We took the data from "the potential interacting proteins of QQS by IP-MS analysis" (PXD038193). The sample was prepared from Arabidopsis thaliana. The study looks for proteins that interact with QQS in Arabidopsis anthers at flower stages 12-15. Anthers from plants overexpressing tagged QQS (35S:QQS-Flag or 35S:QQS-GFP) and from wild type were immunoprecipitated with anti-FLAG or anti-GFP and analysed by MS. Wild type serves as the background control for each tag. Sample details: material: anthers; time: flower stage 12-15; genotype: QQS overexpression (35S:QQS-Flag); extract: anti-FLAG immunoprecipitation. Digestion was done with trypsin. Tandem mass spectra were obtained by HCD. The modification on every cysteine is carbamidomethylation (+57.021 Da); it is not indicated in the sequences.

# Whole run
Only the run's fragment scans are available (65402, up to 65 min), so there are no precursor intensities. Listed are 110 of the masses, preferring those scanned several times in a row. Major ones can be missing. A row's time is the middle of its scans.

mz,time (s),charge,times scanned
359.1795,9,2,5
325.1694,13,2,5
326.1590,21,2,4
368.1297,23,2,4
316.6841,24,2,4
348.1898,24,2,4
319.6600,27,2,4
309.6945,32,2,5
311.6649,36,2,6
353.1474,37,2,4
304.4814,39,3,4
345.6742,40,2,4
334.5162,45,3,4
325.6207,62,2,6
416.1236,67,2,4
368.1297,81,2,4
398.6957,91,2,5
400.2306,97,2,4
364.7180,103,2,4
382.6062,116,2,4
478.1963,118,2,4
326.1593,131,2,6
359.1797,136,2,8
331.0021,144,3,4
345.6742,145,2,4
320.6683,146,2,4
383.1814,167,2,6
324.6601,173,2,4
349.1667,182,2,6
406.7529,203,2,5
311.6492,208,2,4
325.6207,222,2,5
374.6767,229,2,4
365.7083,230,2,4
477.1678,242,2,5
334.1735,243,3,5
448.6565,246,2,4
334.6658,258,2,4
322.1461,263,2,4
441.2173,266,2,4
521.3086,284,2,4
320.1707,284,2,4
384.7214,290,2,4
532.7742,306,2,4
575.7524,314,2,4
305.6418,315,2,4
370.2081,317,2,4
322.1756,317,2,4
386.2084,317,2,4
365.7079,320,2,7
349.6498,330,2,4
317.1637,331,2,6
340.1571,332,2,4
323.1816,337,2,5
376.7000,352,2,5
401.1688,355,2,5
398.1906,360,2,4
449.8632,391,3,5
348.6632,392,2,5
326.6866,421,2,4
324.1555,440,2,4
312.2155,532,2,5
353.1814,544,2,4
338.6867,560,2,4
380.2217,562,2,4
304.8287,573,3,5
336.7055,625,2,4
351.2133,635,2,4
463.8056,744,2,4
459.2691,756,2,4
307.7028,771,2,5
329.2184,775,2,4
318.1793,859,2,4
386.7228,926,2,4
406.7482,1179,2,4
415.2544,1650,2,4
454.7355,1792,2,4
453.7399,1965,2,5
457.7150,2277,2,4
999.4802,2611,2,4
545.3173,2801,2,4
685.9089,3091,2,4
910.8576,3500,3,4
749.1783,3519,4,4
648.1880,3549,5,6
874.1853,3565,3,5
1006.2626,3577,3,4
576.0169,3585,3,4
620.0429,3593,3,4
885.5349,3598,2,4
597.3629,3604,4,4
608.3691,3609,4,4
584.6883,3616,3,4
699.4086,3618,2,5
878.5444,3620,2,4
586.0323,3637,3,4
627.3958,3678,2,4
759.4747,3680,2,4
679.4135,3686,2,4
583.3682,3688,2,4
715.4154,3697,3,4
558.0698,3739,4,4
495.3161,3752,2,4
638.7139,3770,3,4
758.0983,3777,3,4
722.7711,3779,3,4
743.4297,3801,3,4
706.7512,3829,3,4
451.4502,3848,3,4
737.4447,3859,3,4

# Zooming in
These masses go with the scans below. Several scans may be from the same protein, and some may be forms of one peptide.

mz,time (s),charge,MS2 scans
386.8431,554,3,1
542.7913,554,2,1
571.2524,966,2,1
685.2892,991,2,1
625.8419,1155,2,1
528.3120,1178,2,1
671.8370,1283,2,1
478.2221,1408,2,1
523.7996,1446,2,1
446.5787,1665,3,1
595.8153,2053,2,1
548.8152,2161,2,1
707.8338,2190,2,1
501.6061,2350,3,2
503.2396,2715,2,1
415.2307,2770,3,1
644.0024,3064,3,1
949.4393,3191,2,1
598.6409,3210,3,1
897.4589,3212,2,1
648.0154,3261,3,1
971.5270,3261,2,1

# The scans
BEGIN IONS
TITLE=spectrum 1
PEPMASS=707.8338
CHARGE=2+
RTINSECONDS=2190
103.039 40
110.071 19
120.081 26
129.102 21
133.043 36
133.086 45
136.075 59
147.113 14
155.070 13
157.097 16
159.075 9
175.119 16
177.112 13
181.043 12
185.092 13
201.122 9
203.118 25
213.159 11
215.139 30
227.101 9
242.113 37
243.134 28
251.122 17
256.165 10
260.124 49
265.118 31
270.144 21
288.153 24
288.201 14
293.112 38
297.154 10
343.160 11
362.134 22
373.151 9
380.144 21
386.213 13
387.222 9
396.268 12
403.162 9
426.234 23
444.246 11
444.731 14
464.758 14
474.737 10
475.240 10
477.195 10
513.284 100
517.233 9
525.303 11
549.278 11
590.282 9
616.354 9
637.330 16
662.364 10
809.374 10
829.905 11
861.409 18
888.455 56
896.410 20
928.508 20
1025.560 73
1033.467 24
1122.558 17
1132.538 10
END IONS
Peaks accounted for: [(175.119, "y1"), (386.213, "y3"), (549.278, "y4"), (662.364, "y5"), (888.455, "y7"), (444.731, "y7^2"), (1122.558, "y9"), (293.112, "b2"), (380.144, "b3"), (362.134, "b3-H2O"), (265.118, "a2"), (120.081, "imm F"), (136.075, "imm Y")]
Ranked matches: {"YESFPEIYPNR": "99%"}
Source protein: Tetratricopeptide repeat (TPR)-like superfamily protein (TRAPPC12, O65669)

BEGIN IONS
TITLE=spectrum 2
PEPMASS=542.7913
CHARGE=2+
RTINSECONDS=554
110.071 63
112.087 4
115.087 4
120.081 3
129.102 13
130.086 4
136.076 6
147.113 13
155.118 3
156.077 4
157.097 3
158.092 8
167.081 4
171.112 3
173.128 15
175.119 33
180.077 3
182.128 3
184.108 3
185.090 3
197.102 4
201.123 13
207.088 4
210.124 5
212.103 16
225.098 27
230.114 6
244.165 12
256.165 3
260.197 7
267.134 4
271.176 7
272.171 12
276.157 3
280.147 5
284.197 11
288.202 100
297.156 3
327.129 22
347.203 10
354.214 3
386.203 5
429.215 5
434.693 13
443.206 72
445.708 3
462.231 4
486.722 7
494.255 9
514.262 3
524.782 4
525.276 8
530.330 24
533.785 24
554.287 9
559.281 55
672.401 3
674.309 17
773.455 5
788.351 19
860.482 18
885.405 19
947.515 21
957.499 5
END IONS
Peaks accounted for: [(175.119, "y1"), (672.401, "y6"), (773.455, "y7"), (860.482, "y8"), (947.515, "y9"), (225.098, "b2"), (158.092, "y1-NH3"), (354.214, "y3-NH3"), (207.088, "b2-H2O"), (197.102, "a2"), (533.785, "prec-H2O^2"), (110.071, "imm H"), (112.087, "imm R-NH3")]
Ranked matches: {"HSSTITSPVR": "99%"}
Source protein: Protein SAR DEFICIENT 4 (SARD4, Q9FLY0)

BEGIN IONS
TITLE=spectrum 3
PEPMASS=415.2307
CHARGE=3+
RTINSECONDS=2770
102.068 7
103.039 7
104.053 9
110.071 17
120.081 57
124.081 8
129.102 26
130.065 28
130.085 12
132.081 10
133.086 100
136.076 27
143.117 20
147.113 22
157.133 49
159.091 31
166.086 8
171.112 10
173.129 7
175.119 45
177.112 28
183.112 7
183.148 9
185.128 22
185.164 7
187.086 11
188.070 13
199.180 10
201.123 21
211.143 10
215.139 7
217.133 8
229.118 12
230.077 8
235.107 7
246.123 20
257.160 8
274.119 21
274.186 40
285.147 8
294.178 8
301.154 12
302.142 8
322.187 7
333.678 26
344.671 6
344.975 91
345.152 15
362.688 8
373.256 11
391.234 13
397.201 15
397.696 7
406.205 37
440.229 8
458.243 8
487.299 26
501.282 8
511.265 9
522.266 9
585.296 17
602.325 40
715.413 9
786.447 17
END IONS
Peaks accounted for: [(175.119, "y1"), (274.186, "y2"), (373.256, "y3"), (487.299, "y4"), (602.325, "y5"), (715.413, "y6"), (786.447, "y7"), (185.128, "b2"), (458.243, "b4"), (257.160, "y2-NH3"), (585.296, "y5-NH3"), (440.229, "b4-H2O"), (511.265, "b5-H2O"), (157.133, "a2"), (159.091, "imm W")]
Ranked matches: {"ALSWAIDNVVR": "99%"}
Source protein: hypothetical protein (At3g17020, A0A384KJY5)

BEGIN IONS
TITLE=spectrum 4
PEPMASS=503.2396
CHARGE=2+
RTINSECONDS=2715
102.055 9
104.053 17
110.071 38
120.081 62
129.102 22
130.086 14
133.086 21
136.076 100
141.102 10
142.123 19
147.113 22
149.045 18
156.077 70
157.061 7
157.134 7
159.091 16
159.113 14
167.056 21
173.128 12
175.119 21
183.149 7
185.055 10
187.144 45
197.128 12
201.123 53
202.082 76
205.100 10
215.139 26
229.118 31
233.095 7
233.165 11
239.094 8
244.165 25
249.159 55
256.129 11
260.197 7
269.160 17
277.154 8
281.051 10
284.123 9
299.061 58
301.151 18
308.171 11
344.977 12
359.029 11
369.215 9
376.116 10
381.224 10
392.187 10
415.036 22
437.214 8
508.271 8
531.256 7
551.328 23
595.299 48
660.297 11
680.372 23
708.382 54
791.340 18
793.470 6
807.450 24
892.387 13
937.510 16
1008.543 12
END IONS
Peaks accounted for: [(156.077, "y1"), (269.160, "y2"), (531.256, "y4"), (660.297, "y5"), (791.340, "y6"), (892.387, "y7"), (215.139, "b2"), (197.128, "b2-H2O"), (187.144, "a2"), (376.116, "int. MED"), (102.055, "imm E"), (104.053, "imm M"), (110.071, "imm H"), (120.081, "imm F")]
Ranked matches: {"ITMEDFLH": "99%"}
Source protein: Vesicle-fusing ATPase (NSF, Q9M0Y8)

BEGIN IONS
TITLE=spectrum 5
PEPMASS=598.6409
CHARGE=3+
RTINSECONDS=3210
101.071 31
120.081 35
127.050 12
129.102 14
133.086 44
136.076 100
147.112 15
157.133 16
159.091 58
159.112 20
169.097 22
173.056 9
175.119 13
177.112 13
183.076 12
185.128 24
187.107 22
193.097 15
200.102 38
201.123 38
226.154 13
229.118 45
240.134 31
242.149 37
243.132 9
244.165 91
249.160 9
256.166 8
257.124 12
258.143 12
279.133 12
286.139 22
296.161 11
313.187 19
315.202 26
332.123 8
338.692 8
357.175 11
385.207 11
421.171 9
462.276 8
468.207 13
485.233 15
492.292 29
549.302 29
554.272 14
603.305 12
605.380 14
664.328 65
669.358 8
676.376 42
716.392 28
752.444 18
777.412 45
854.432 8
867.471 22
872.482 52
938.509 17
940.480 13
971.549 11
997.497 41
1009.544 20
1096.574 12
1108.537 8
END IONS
Peaks accounted for: [(147.112, "y1"), (244.165, "y2"), (315.202, "y3"), (549.302, "y5"), (664.328, "y6"), (777.412, "y7"), (940.480, "y8"), (997.497, "y9"), (173.056, "b2"), (286.139, "b3"), (485.233, "b5"), (669.358, "b7"), (854.432, "b9"), (129.102, "y1-H2O"), (226.154, "y2-H2O"), (1108.537, "y10-NH3"), (554.272, "y10-H2O^2"), (468.207, "b5-NH3"), (258.143, "a3"), (256.166, "int. ALA"), (257.124, "int. AQG"), (313.187, "int. LQA"), (357.175, "int. DLQ"), (421.171, "int. DSFA"), (101.071, "imm Q"), (120.081, "imm F"), (136.076, "imm Y")]
Ranked matches: {"GDLQALAQGYIDSFAPK": "99%"}
Source protein: Delta(24)-sterol reductase (DIM, Q39085)

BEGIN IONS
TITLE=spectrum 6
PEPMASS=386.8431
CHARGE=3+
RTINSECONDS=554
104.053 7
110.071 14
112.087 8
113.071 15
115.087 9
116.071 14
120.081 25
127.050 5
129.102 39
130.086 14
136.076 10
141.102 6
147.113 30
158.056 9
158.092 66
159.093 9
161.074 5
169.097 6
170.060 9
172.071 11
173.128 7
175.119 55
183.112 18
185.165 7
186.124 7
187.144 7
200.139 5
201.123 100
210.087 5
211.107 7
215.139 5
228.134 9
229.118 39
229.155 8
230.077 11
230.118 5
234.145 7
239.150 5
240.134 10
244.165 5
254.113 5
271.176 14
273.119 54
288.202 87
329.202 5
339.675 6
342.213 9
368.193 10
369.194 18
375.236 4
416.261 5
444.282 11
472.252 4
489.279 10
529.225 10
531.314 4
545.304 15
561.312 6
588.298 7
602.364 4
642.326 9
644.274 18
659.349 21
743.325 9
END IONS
Peaks accounted for: [(175.119, "y1"), (529.225, "y4"), (743.325, "y6"), (228.134, "b2"), (158.092, "y1-NH3"), (211.107, "b2-NH3"), (200.139, "a2"), (104.053, "imm M"), (110.071, "imm H"), (112.087, "imm R-NH3")]
Ranked matches: {"LNGMVDCGHR": "99%"}
Source protein: Vesicle-fusing ATPase (NSF, Q9M0Y8)

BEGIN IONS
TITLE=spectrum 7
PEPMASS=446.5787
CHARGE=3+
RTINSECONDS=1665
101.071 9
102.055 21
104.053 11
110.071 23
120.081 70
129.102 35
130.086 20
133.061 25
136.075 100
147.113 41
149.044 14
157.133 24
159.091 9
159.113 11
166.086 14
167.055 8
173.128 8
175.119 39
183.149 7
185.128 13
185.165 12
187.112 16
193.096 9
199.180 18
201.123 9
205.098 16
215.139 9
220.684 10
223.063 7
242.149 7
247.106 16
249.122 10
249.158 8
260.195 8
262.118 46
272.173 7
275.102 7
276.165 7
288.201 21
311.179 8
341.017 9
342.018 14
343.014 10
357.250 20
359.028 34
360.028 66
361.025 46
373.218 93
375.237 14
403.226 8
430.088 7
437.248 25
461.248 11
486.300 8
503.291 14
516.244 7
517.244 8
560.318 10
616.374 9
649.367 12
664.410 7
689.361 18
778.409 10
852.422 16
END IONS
Peaks accounted for: [(175.119, "y1"), (276.165, "y2"), (373.218, "y3"), (187.112, "y3^2"), (486.300, "y4"), (649.367, "y5"), (778.409, "y6"), (461.248, "b4"), (560.318, "b5"), (689.361, "b6"), (852.422, "b7"), (101.071, "imm Q"), (102.055, "imm E"), (120.081, "imm F"), (136.075, "imm Y")]
Ranked matches: {"KGQFVEYIPTR": "99%"}
Source protein: Delta(24)-sterol reductase (DIM, Q39085)

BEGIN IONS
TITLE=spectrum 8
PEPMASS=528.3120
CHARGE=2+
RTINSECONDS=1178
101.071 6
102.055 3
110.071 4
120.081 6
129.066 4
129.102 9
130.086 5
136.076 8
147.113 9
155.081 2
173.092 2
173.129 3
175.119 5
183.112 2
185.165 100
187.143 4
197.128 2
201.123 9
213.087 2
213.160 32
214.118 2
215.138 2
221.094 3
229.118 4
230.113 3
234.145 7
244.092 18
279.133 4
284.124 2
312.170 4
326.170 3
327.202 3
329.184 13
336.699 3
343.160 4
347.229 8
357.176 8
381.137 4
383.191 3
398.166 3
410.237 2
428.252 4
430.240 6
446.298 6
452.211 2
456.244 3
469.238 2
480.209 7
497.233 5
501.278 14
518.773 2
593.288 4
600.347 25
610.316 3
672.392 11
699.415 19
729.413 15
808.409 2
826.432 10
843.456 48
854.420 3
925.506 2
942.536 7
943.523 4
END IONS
Peaks accounted for: [(147.113, "y1"), (234.145, "y2"), (347.229, "y3"), (446.298, "y4"), (672.392, "y6"), (336.699, "y6^2"), (729.413, "y7"), (843.456, "y8"), (213.160, "b2"), (327.202, "b3"), (610.316, "b6"), (129.102, "y1-H2O"), (130.086, "y1-NH3"), (826.432, "y8-NH3"), (925.506, "y9-NH3"), (593.288, "b6-NH3"), (185.165, "a2"), (155.081, "int. GP"), (173.129, "int. LS-CO"), (183.112, "int. LS-H2O"), (201.123, "int. LS"), (214.118, "int. VN"), (229.118, "int. EV"), (284.124, "int. GPE"), (326.170, "int. PEV"), (383.191, "int. GPEV"), (398.166, "int. NGPE"), (102.055, "imm E")]
Ranked matches: {"IVNGPEVLSK": "90%"}
Source protein: Vesicle-fusing ATPase (NSF, Q9M0Y8)

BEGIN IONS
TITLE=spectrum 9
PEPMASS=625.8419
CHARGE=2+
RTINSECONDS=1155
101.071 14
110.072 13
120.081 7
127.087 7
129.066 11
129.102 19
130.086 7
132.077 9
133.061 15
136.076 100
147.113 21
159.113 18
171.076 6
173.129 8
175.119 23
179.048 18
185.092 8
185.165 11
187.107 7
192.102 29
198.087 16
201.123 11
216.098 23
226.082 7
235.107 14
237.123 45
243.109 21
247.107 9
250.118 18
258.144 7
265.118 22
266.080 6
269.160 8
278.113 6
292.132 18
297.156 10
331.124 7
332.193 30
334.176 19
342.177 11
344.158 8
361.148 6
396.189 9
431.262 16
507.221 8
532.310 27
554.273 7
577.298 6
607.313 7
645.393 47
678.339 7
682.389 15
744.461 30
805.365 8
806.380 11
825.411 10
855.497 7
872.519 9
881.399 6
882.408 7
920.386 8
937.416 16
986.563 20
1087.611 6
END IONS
Peaks accounted for: [(147.113, "y1"), (332.193, "y3"), (431.262, "y4"), (532.310, "y5"), (645.393, "y6"), (744.461, "y7"), (872.519, "y8"), (986.563, "y9"), (1087.611, "y10"), (265.118, "b2"), (507.221, "b4"), (129.102, "y1-H2O"), (130.086, "y1-NH3"), (258.144, "y2-NH3"), (855.497, "y8-NH3"), (247.107, "b2-H2O"), (361.148, "b3-H2O"), (237.123, "a2"), (173.129, "int. TV-CO"), (198.087, "int. TN-H2O"), (201.123, "int. TV"), (216.098, "int. TN"), (243.109, "int. NQ"), (342.177, "int. NQV"), (344.158, "int. TNQ"), (101.071, "imm Q"), (136.076, "imm Y")]
Ranked matches: {"YTNQVLTVGQK": "99%"}
Source protein: Vesicle-fusing ATPase (NSF, Q9M0Y8)

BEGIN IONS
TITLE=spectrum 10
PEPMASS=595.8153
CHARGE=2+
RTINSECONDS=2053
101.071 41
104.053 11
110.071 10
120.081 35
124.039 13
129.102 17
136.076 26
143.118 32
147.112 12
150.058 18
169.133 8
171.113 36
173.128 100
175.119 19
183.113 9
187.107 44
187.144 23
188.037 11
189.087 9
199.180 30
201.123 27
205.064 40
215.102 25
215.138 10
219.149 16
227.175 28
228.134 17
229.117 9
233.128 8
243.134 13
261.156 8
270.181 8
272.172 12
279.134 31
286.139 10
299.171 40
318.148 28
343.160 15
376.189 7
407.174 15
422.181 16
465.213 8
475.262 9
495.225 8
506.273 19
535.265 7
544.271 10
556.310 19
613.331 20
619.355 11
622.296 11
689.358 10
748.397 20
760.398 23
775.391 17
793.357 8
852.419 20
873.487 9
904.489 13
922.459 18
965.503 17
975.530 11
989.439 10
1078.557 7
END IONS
Peaks accounted for: [(147.112, "y1"), (556.310, "y6"), (613.331, "y7"), (760.398, "y8"), (873.487, "y9"), (205.064, "b2"), (318.148, "b3"), (129.102, "y1-H2O"), (187.107, "y2-NH3"), (104.053, "imm M"), (120.081, "imm F")]
Ranked matches: {"GM[Oxidation]LLFGPPGTGK": "99%"}
Source protein: Vesicle-fusing ATPase (NSF, Q9M0Y8)

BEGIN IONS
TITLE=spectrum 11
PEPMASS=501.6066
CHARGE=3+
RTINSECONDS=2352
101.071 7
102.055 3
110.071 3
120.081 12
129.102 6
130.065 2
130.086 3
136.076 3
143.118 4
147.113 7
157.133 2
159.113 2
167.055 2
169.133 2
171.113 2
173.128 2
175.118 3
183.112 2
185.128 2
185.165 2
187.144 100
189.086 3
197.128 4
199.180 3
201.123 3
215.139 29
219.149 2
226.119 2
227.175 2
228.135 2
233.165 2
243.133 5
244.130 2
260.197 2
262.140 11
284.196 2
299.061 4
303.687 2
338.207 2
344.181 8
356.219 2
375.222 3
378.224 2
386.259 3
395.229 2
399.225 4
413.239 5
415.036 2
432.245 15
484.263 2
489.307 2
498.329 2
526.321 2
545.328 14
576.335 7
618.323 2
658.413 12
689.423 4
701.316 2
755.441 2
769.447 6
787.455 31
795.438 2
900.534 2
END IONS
Peaks accounted for: [(147.113, "y1"), (260.197, "y2"), (489.307, "y4"), (576.335, "y5"), (689.423, "y6"), (701.316, "b7"), (129.102, "y1-H2O"), (130.086, "y1-NH3"), (189.086, "a2"), (101.071, "imm Q"), (102.055, "imm E")]
Ranked matches: {"SEQVDAALLSTQLK": "90%"}
Source protein: Vesicle-fusing ATPase (NSF, Q9M0Y8)
Another precursor seems to contribute: TLEILGIDK (2+), giving b2 215.139, y2 262.140, b3 344.181, y3 375.222, y4 432.245, y5 545.328, y6 658.413, y7 787.455

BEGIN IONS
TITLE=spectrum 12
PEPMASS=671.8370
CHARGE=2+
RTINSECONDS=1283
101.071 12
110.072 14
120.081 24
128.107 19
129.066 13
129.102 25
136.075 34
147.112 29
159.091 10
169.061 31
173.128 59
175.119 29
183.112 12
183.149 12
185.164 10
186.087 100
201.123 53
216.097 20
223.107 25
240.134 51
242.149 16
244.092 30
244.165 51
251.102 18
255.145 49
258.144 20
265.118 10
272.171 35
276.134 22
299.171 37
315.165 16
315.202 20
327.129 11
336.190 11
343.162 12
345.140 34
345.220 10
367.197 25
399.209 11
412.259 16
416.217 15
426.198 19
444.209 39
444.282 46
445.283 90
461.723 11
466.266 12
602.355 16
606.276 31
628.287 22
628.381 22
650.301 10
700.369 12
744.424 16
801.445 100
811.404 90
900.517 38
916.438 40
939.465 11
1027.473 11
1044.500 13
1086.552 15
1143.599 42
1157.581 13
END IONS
Peaks accounted for: [(147.112, "y1"), (367.197, "y3"), (466.266, "y4"), (700.369, "y6"), (916.438, "y8"), (1044.500, "y9"), (1157.581, "y10"), (186.087, "b2"), (299.171, "b3"), (129.102, "y1-H2O"), (811.404, "y7-H2O"), (1027.473, "y9-NH3"), (169.061, "b2-NH3"), (327.129, "int. QSE-H2O"), (345.140, "int. QSE"), (101.071, "imm Q"), (136.075, "imm Y")]
Ranked matches: {"GQLQSEAYVGYK": "99%"}
Source protein: F10B6.11 (Q9LQV9)

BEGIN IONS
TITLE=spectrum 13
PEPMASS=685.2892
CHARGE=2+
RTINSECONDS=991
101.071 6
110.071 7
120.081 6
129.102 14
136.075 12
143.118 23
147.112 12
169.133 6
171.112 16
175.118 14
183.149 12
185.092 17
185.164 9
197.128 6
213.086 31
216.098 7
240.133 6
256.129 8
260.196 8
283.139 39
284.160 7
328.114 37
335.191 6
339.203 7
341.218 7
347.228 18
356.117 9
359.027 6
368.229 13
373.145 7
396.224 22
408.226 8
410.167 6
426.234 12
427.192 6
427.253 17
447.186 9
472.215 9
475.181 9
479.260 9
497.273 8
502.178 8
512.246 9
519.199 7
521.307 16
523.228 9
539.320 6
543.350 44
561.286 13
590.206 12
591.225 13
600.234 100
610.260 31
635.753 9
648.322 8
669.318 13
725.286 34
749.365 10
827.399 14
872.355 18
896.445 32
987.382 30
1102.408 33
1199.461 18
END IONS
Peaks accounted for: [(175.118, "y1"), (523.228, "y4"), (610.260, "y5"), (725.286, "y6"), (872.355, "y7"), (987.382, "y8"), (1102.408, "y9"), (1199.461, "y10"), (600.234, "y10^2"), (635.753, "y11^2"), (171.112, "b2"), (591.225, "y10-H2O^2"), (143.118, "a2"), (328.114, "int. PDD"), (475.181, "int. PDDF"), (590.206, "int. PDDFD"), (120.081, "imm F")]
Ranked matches: {"VAPDDFDSSCTR": "99%"}
Source protein: Tetratricopeptide repeat (TPR)-like superfamily protein (TRAPPC12, O65669)

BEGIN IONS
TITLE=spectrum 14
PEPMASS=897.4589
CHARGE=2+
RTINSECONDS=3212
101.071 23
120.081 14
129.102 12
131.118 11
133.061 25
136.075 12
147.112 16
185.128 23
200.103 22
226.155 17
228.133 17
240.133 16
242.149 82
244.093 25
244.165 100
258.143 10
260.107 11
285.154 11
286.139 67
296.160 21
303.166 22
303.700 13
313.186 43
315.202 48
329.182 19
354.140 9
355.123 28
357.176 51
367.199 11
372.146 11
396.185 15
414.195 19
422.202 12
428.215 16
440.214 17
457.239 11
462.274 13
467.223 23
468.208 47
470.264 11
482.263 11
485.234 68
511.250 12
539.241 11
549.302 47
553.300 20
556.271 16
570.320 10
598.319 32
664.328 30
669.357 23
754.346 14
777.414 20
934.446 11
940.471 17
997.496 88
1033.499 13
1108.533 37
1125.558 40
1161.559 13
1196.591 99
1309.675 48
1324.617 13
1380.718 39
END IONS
Same neutral mass as scan 5, in a different charge state and at about the same time. The peaks in common include that scan's y1, y2, y3, y5, y6, y7, y8 and y9.
Peaks accounted for: [(147.112, "y1"), (244.165, "y2"), (315.202, "y3"), (462.274, "y4"), (549.302, "y5"), (664.328, "y6"), (777.414, "y7"), (940.471, "y8"), (997.496, "y9"), (1125.558, "y10"), (1196.591, "y11"), (1309.675, "y12"), (1380.718, "y13"), (286.139, "b3"), (414.195, "b4"), (485.234, "b5"), (598.319, "b6"), (669.357, "b7"), (129.102, "y1-H2O"), (226.155, "y2-H2O"), (1108.533, "y10-NH3"), (396.185, "b4-H2O"), (467.223, "b5-H2O"), (468.208, "b5-NH3"), (258.143, "a3"), (457.239, "a5"), (570.320, "a6"), (185.128, "int. AL"), (200.103, "int. QA"), (242.149, "int. LQ"), (313.186, "int. LQA"), (357.176, "int. DLQ"), (428.215, "int. DLQA"), (101.071, "imm Q"), (120.081, "imm F"), (136.075, "imm Y")]
Ranked matches: {"GDLQALAQGYIDSFAPK": "99%"}
Source protein: Delta(24)-sterol reductase (DIM, Q39085)

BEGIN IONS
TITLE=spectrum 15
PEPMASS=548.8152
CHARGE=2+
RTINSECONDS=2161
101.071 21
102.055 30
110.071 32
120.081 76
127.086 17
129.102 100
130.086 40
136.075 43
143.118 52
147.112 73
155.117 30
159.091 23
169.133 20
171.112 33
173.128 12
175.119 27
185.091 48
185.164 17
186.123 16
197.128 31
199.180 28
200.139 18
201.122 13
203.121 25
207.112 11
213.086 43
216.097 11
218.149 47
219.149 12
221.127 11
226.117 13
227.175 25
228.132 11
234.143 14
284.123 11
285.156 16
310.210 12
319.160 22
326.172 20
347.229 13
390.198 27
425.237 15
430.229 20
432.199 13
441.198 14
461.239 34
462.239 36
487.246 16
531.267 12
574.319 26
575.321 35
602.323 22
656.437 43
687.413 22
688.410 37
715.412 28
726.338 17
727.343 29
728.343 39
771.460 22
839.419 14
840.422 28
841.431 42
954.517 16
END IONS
Peaks accounted for: [(147.112, "y1"), (234.143, "y2"), (347.229, "y3"), (656.437, "y6"), (771.460, "y7"), (213.086, "b2"), (326.172, "b3"), (441.198, "b4"), (129.102, "y1-H2O"), (130.086, "y1-NH3"), (185.091, "a2")]
Ranked matches: {"DPLDPVLISK": "99%"}
Source protein: Tetratricopeptide repeat (TPR)-like superfamily protein (TRAPPC12, O65669)

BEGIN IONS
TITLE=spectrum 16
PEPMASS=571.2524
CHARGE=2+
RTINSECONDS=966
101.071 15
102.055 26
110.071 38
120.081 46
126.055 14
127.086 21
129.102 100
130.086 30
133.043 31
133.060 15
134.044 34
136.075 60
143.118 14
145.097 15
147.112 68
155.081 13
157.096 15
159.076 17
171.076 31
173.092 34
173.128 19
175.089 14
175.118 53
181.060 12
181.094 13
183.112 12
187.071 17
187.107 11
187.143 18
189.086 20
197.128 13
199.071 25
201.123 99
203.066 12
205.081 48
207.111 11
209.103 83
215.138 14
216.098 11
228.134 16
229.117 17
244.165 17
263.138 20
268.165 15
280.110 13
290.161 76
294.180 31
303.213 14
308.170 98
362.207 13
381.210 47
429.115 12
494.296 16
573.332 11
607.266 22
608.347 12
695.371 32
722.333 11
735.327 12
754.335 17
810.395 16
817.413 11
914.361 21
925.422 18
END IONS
Peaks accounted for: [(147.112, "y1"), (294.180, "y2"), (381.210, "y3"), (494.296, "y4"), (695.371, "y6"), (810.395, "y7"), (925.422, "y8"), (129.102, "y1-H2O"), (130.086, "y1-NH3"), (199.071, "b2-H2O"), (102.055, "a1"), (189.086, "a2"), (120.081, "imm F")]
Ranked matches: {"ESDDSNLSFK": "99%"}
Source protein: NAD(P)H-quinone oxidoreductase subunit S, chloroplastic (ndhS, Q9T0A4)

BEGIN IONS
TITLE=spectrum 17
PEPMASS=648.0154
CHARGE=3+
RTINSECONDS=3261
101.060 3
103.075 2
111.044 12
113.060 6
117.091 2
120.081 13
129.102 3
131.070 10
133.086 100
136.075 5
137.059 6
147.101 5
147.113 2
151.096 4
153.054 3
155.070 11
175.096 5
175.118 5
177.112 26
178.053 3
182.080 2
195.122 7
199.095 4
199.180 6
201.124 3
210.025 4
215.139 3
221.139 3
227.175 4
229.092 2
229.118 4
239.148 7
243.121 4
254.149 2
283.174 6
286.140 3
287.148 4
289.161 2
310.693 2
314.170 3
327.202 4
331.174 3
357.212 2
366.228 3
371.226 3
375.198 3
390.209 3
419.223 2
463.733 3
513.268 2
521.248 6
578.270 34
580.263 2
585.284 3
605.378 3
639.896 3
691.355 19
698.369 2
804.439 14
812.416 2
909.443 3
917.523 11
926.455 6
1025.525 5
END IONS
Peaks accounted for: [(175.118, "y1"), (289.161, "y2"), (390.209, "y3"), (521.248, "y4"), (578.270, "y5"), (691.355, "y6"), (804.439, "y7"), (917.523, "y8"), (229.118, "b2"), (286.140, "b3"), (585.284, "b6"), (698.369, "b7"), (812.416, "b8"), (926.455, "b9"), (1025.525, "b10"), (201.124, "a2"), (314.170, "int. EAL"), (327.202, "int. NVL")]
Ranked matches: {"IDGVEALNNVLLIGMTNR": "90%"}
Source protein: Vesicle-fusing ATPase (NSF, Q9M0Y8)

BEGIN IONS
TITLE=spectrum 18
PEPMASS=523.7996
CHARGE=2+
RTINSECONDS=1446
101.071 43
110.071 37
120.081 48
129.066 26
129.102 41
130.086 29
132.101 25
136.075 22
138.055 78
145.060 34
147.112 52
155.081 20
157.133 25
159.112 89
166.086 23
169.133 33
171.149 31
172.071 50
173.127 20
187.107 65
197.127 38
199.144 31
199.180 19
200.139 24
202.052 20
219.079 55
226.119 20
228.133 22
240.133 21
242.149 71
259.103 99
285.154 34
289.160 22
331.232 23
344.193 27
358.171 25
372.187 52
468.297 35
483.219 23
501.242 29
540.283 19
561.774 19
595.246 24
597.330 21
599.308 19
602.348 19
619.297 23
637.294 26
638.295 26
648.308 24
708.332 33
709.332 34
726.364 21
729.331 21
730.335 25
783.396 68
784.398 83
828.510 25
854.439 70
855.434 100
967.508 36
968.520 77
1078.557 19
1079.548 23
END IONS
Peaks accounted for: [(147.112, "y1"), (602.348, "y5"), (828.510, "y7"), (219.079, "b2"), (129.102, "y1-H2O"), (130.086, "y1-NH3"), (155.081, "b2-CH4SO"), (783.396, "b7-H2O"), (784.398, "b7-NH3"), (101.071, "imm Q")]
Ranked matches: {"AM[Oxidation]LLVEQVK": "90%"}
Source protein: Vesicle-fusing ATPase (NSF, Q9M0Y8)

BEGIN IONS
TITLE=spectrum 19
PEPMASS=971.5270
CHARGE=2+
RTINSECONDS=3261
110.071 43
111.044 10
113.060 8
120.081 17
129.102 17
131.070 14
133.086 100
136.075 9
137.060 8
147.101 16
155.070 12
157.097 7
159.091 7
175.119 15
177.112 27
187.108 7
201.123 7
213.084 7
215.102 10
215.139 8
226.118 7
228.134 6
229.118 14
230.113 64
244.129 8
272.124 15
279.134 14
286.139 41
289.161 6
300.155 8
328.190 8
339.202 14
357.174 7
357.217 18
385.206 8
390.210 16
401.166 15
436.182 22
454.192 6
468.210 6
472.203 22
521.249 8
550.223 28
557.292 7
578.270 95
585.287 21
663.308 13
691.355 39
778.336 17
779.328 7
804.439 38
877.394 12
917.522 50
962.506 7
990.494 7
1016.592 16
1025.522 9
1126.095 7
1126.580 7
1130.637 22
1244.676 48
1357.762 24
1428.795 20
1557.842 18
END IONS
Same neutral mass as scan 17, in a different charge state and at about the same time. The peaks in common include scan 17's y1, y2, y3, y4, y5, y6, y7 and y8.
Peaks accounted for: [(175.119, "y1"), (289.161, "y2"), (390.210, "y3"), (521.249, "y4"), (578.270, "y5"), (691.355, "y6"), (804.439, "y7"), (917.522, "y8"), (1016.592, "y9"), (1130.637, "y10"), (1244.676, "y11"), (1357.762, "y12"), (1428.795, "y13"), (1557.842, "y14"), (229.118, "b2"), (286.139, "b3"), (385.206, "b4"), (585.287, "b6"), (1025.522, "b10"), (201.123, "a2"), (557.292, "a6"), (129.102, "int. GV-CO"), (157.097, "int. GV"), (228.134, "int. LN"), (272.124, "int. DGV"), (300.155, "int. VEA"), (357.174, "int. GVEA"), (401.166, "int. DGVE")]
Ranked matches: {"IDGVEALNNVLLIGMTNR": "99%"}
Source protein: Vesicle-fusing ATPase (NSF, Q9M0Y8)

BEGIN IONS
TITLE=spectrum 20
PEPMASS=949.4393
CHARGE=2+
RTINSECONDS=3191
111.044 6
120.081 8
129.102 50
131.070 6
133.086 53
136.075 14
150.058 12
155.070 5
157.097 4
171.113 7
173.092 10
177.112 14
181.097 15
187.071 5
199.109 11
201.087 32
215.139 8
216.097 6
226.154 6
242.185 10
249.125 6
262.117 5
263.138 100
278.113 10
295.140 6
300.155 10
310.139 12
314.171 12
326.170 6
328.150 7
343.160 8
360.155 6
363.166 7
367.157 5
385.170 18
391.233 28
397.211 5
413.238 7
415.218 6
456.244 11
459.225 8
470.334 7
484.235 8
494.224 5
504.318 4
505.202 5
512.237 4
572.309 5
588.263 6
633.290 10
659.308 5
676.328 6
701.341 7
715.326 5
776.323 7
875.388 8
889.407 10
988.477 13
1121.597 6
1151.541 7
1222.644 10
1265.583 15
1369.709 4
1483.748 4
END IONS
Peaks accounted for: [(150.058, "y1"), (249.125, "y2"), (633.290, "y6"), (326.170, "b3"), (572.309, "b5"), (701.341, "b6"), (889.407, "b8"), (988.477, "b9"), (1151.541, "b10"), (1265.583, "b11"), (120.081, "imm F"), (136.075, "imm Y")]
Ranked matches: {"IPDFVEGMVYNPTEGVM": "99%"}
Source protein: Delta(24)-sterol reductase (DIM, Q39085)

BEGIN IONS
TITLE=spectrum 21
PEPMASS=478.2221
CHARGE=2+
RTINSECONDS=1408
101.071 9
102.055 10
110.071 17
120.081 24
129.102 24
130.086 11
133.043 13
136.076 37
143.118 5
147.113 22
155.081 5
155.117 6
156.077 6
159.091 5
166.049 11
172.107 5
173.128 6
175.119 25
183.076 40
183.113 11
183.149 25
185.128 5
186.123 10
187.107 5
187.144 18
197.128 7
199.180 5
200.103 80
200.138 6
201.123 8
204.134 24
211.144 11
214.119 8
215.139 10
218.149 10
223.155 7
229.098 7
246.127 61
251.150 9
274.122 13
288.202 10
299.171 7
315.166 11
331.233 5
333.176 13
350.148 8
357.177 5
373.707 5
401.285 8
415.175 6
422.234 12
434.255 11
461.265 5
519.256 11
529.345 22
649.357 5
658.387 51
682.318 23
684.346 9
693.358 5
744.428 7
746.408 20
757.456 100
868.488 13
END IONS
Peaks accounted for: [(147.113, "y1"), (204.134, "y2"), (333.176, "y3"), (519.256, "y4"), (682.318, "y5"), (274.122, "b2"), (129.102, "y1-H2O"), (130.086, "y1-NH3"), (186.123, "y2-H2O"), (187.107, "y2-NH3"), (315.166, "y3-H2O"), (133.043, "a1"), (246.127, "a2"), (102.055, "imm E"), (136.076, "imm Y"), (159.091, "imm W")]
Ranked matches: {"CLYWEGK": "99%"}
Source protein: Delta(24)-sterol reductase (DIM, Q39085)

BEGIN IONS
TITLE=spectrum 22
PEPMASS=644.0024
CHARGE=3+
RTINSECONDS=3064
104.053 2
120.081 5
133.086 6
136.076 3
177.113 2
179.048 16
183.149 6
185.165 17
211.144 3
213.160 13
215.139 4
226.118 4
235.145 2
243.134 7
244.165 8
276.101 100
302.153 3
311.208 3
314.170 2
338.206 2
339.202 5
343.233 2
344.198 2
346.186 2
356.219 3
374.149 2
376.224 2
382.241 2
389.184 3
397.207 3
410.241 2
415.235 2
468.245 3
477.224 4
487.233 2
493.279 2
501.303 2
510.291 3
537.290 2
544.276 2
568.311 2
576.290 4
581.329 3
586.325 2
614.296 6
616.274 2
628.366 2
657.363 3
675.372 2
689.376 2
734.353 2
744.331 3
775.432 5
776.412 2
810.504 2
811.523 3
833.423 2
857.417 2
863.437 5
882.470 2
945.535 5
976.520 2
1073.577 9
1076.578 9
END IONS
Peaks accounted for: [(346.186, "y3"), (477.224, "y4"), (576.290, "y5"), (689.376, "y6"), (776.412, "y7"), (863.437, "y8"), (976.520, "y9"), (1073.577, "y10"), (537.290, "y10^2"), (487.233, "b5"), (616.274, "b6"), (744.331, "b7"), (857.417, "b8"), (104.053, "imm M")]
Ranked matches: {"ICAAAEQIPLSSLVMGNR": "90%"}
Source protein: hypothetical protein (At3g17020, A0A384KJY5)

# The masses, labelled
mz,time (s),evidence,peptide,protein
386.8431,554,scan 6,LNGMVDCGHR,NSF
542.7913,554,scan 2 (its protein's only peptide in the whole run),HSSTITSPVR,SARD4 (rests on one peptide)
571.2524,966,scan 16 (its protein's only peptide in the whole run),ESDDSNLSFK,ndhS (rests on one peptide)
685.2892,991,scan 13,VAPDDFDSSCTR,TRAPPC12
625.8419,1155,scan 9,YTNQVLTVGQK,NSF
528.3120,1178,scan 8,IVNGPEVLSK,NSF
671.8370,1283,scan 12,GQLQSEAYVGYK,F10B6.11 (Q9LQV9)
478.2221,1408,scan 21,CLYWEGK,DIM
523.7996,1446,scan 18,AM[Oxidation]LLVEQVK,NSF
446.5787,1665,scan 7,KGQFVEYIPTR,DIM
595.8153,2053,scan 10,GM[Oxidation]LLFGPPGTGK,NSF
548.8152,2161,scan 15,DPLDPVLISK,TRAPPC12
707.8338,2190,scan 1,YESFPEIYPNR,TRAPPC12
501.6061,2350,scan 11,SEQVDAALLSTQLK,NSF
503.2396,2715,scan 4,ITMEDFLH,NSF
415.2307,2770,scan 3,ALSWAIDNVVR,hypothetical protein (A0A384KJY5)
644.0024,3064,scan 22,ICAAAEQIPLSSLVMGNR,hypothetical protein (A0A384KJY5)
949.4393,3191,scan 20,IPDFVEGMVYNPTEGVM,DIM
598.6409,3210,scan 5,GDLQALAQGYIDSFAPK,DIM
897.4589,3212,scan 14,GDLQALAQGYIDSFAPK,DIM
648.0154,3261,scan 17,IDGVEALNNVLLIGMTNR,NSF
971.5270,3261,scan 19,IDGVEALNNVLLIGMTNR,NSF

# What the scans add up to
- Scans 1, 13 and 15: 3 peptides of Tetratricopeptide repeat (TPR)-like superfamily protein (TRAPPC12, O65669). These scans cover residues 162-172, 263-272 and 415-426 of its 427 residues.
- Scans 3 and 22: 2 peptides of hypothetical protein (At3g17020, A0A384KJY5). These scans cover residues 22-32 and 114-131 of its 163 residues.
- Scans 4, 6, 8, 9, 10, 11, 17, 18 and 19: 8 peptides of Vesicle-fusing ATPase (NSF, Q9M0Y8). These scans cover residues 116-129, 132-142, 252-263, 281-290, 355-372, 470-477, 498-507 and 515-523 of its 742 residues.
- Scans 5, 7, 14, 20 and 21: 4 peptides of Delta(24)-sterol reductase (DIM, Q39085). These scans cover residues 245-261, 268-284, 323-333 and 342-348 of its 561 residues.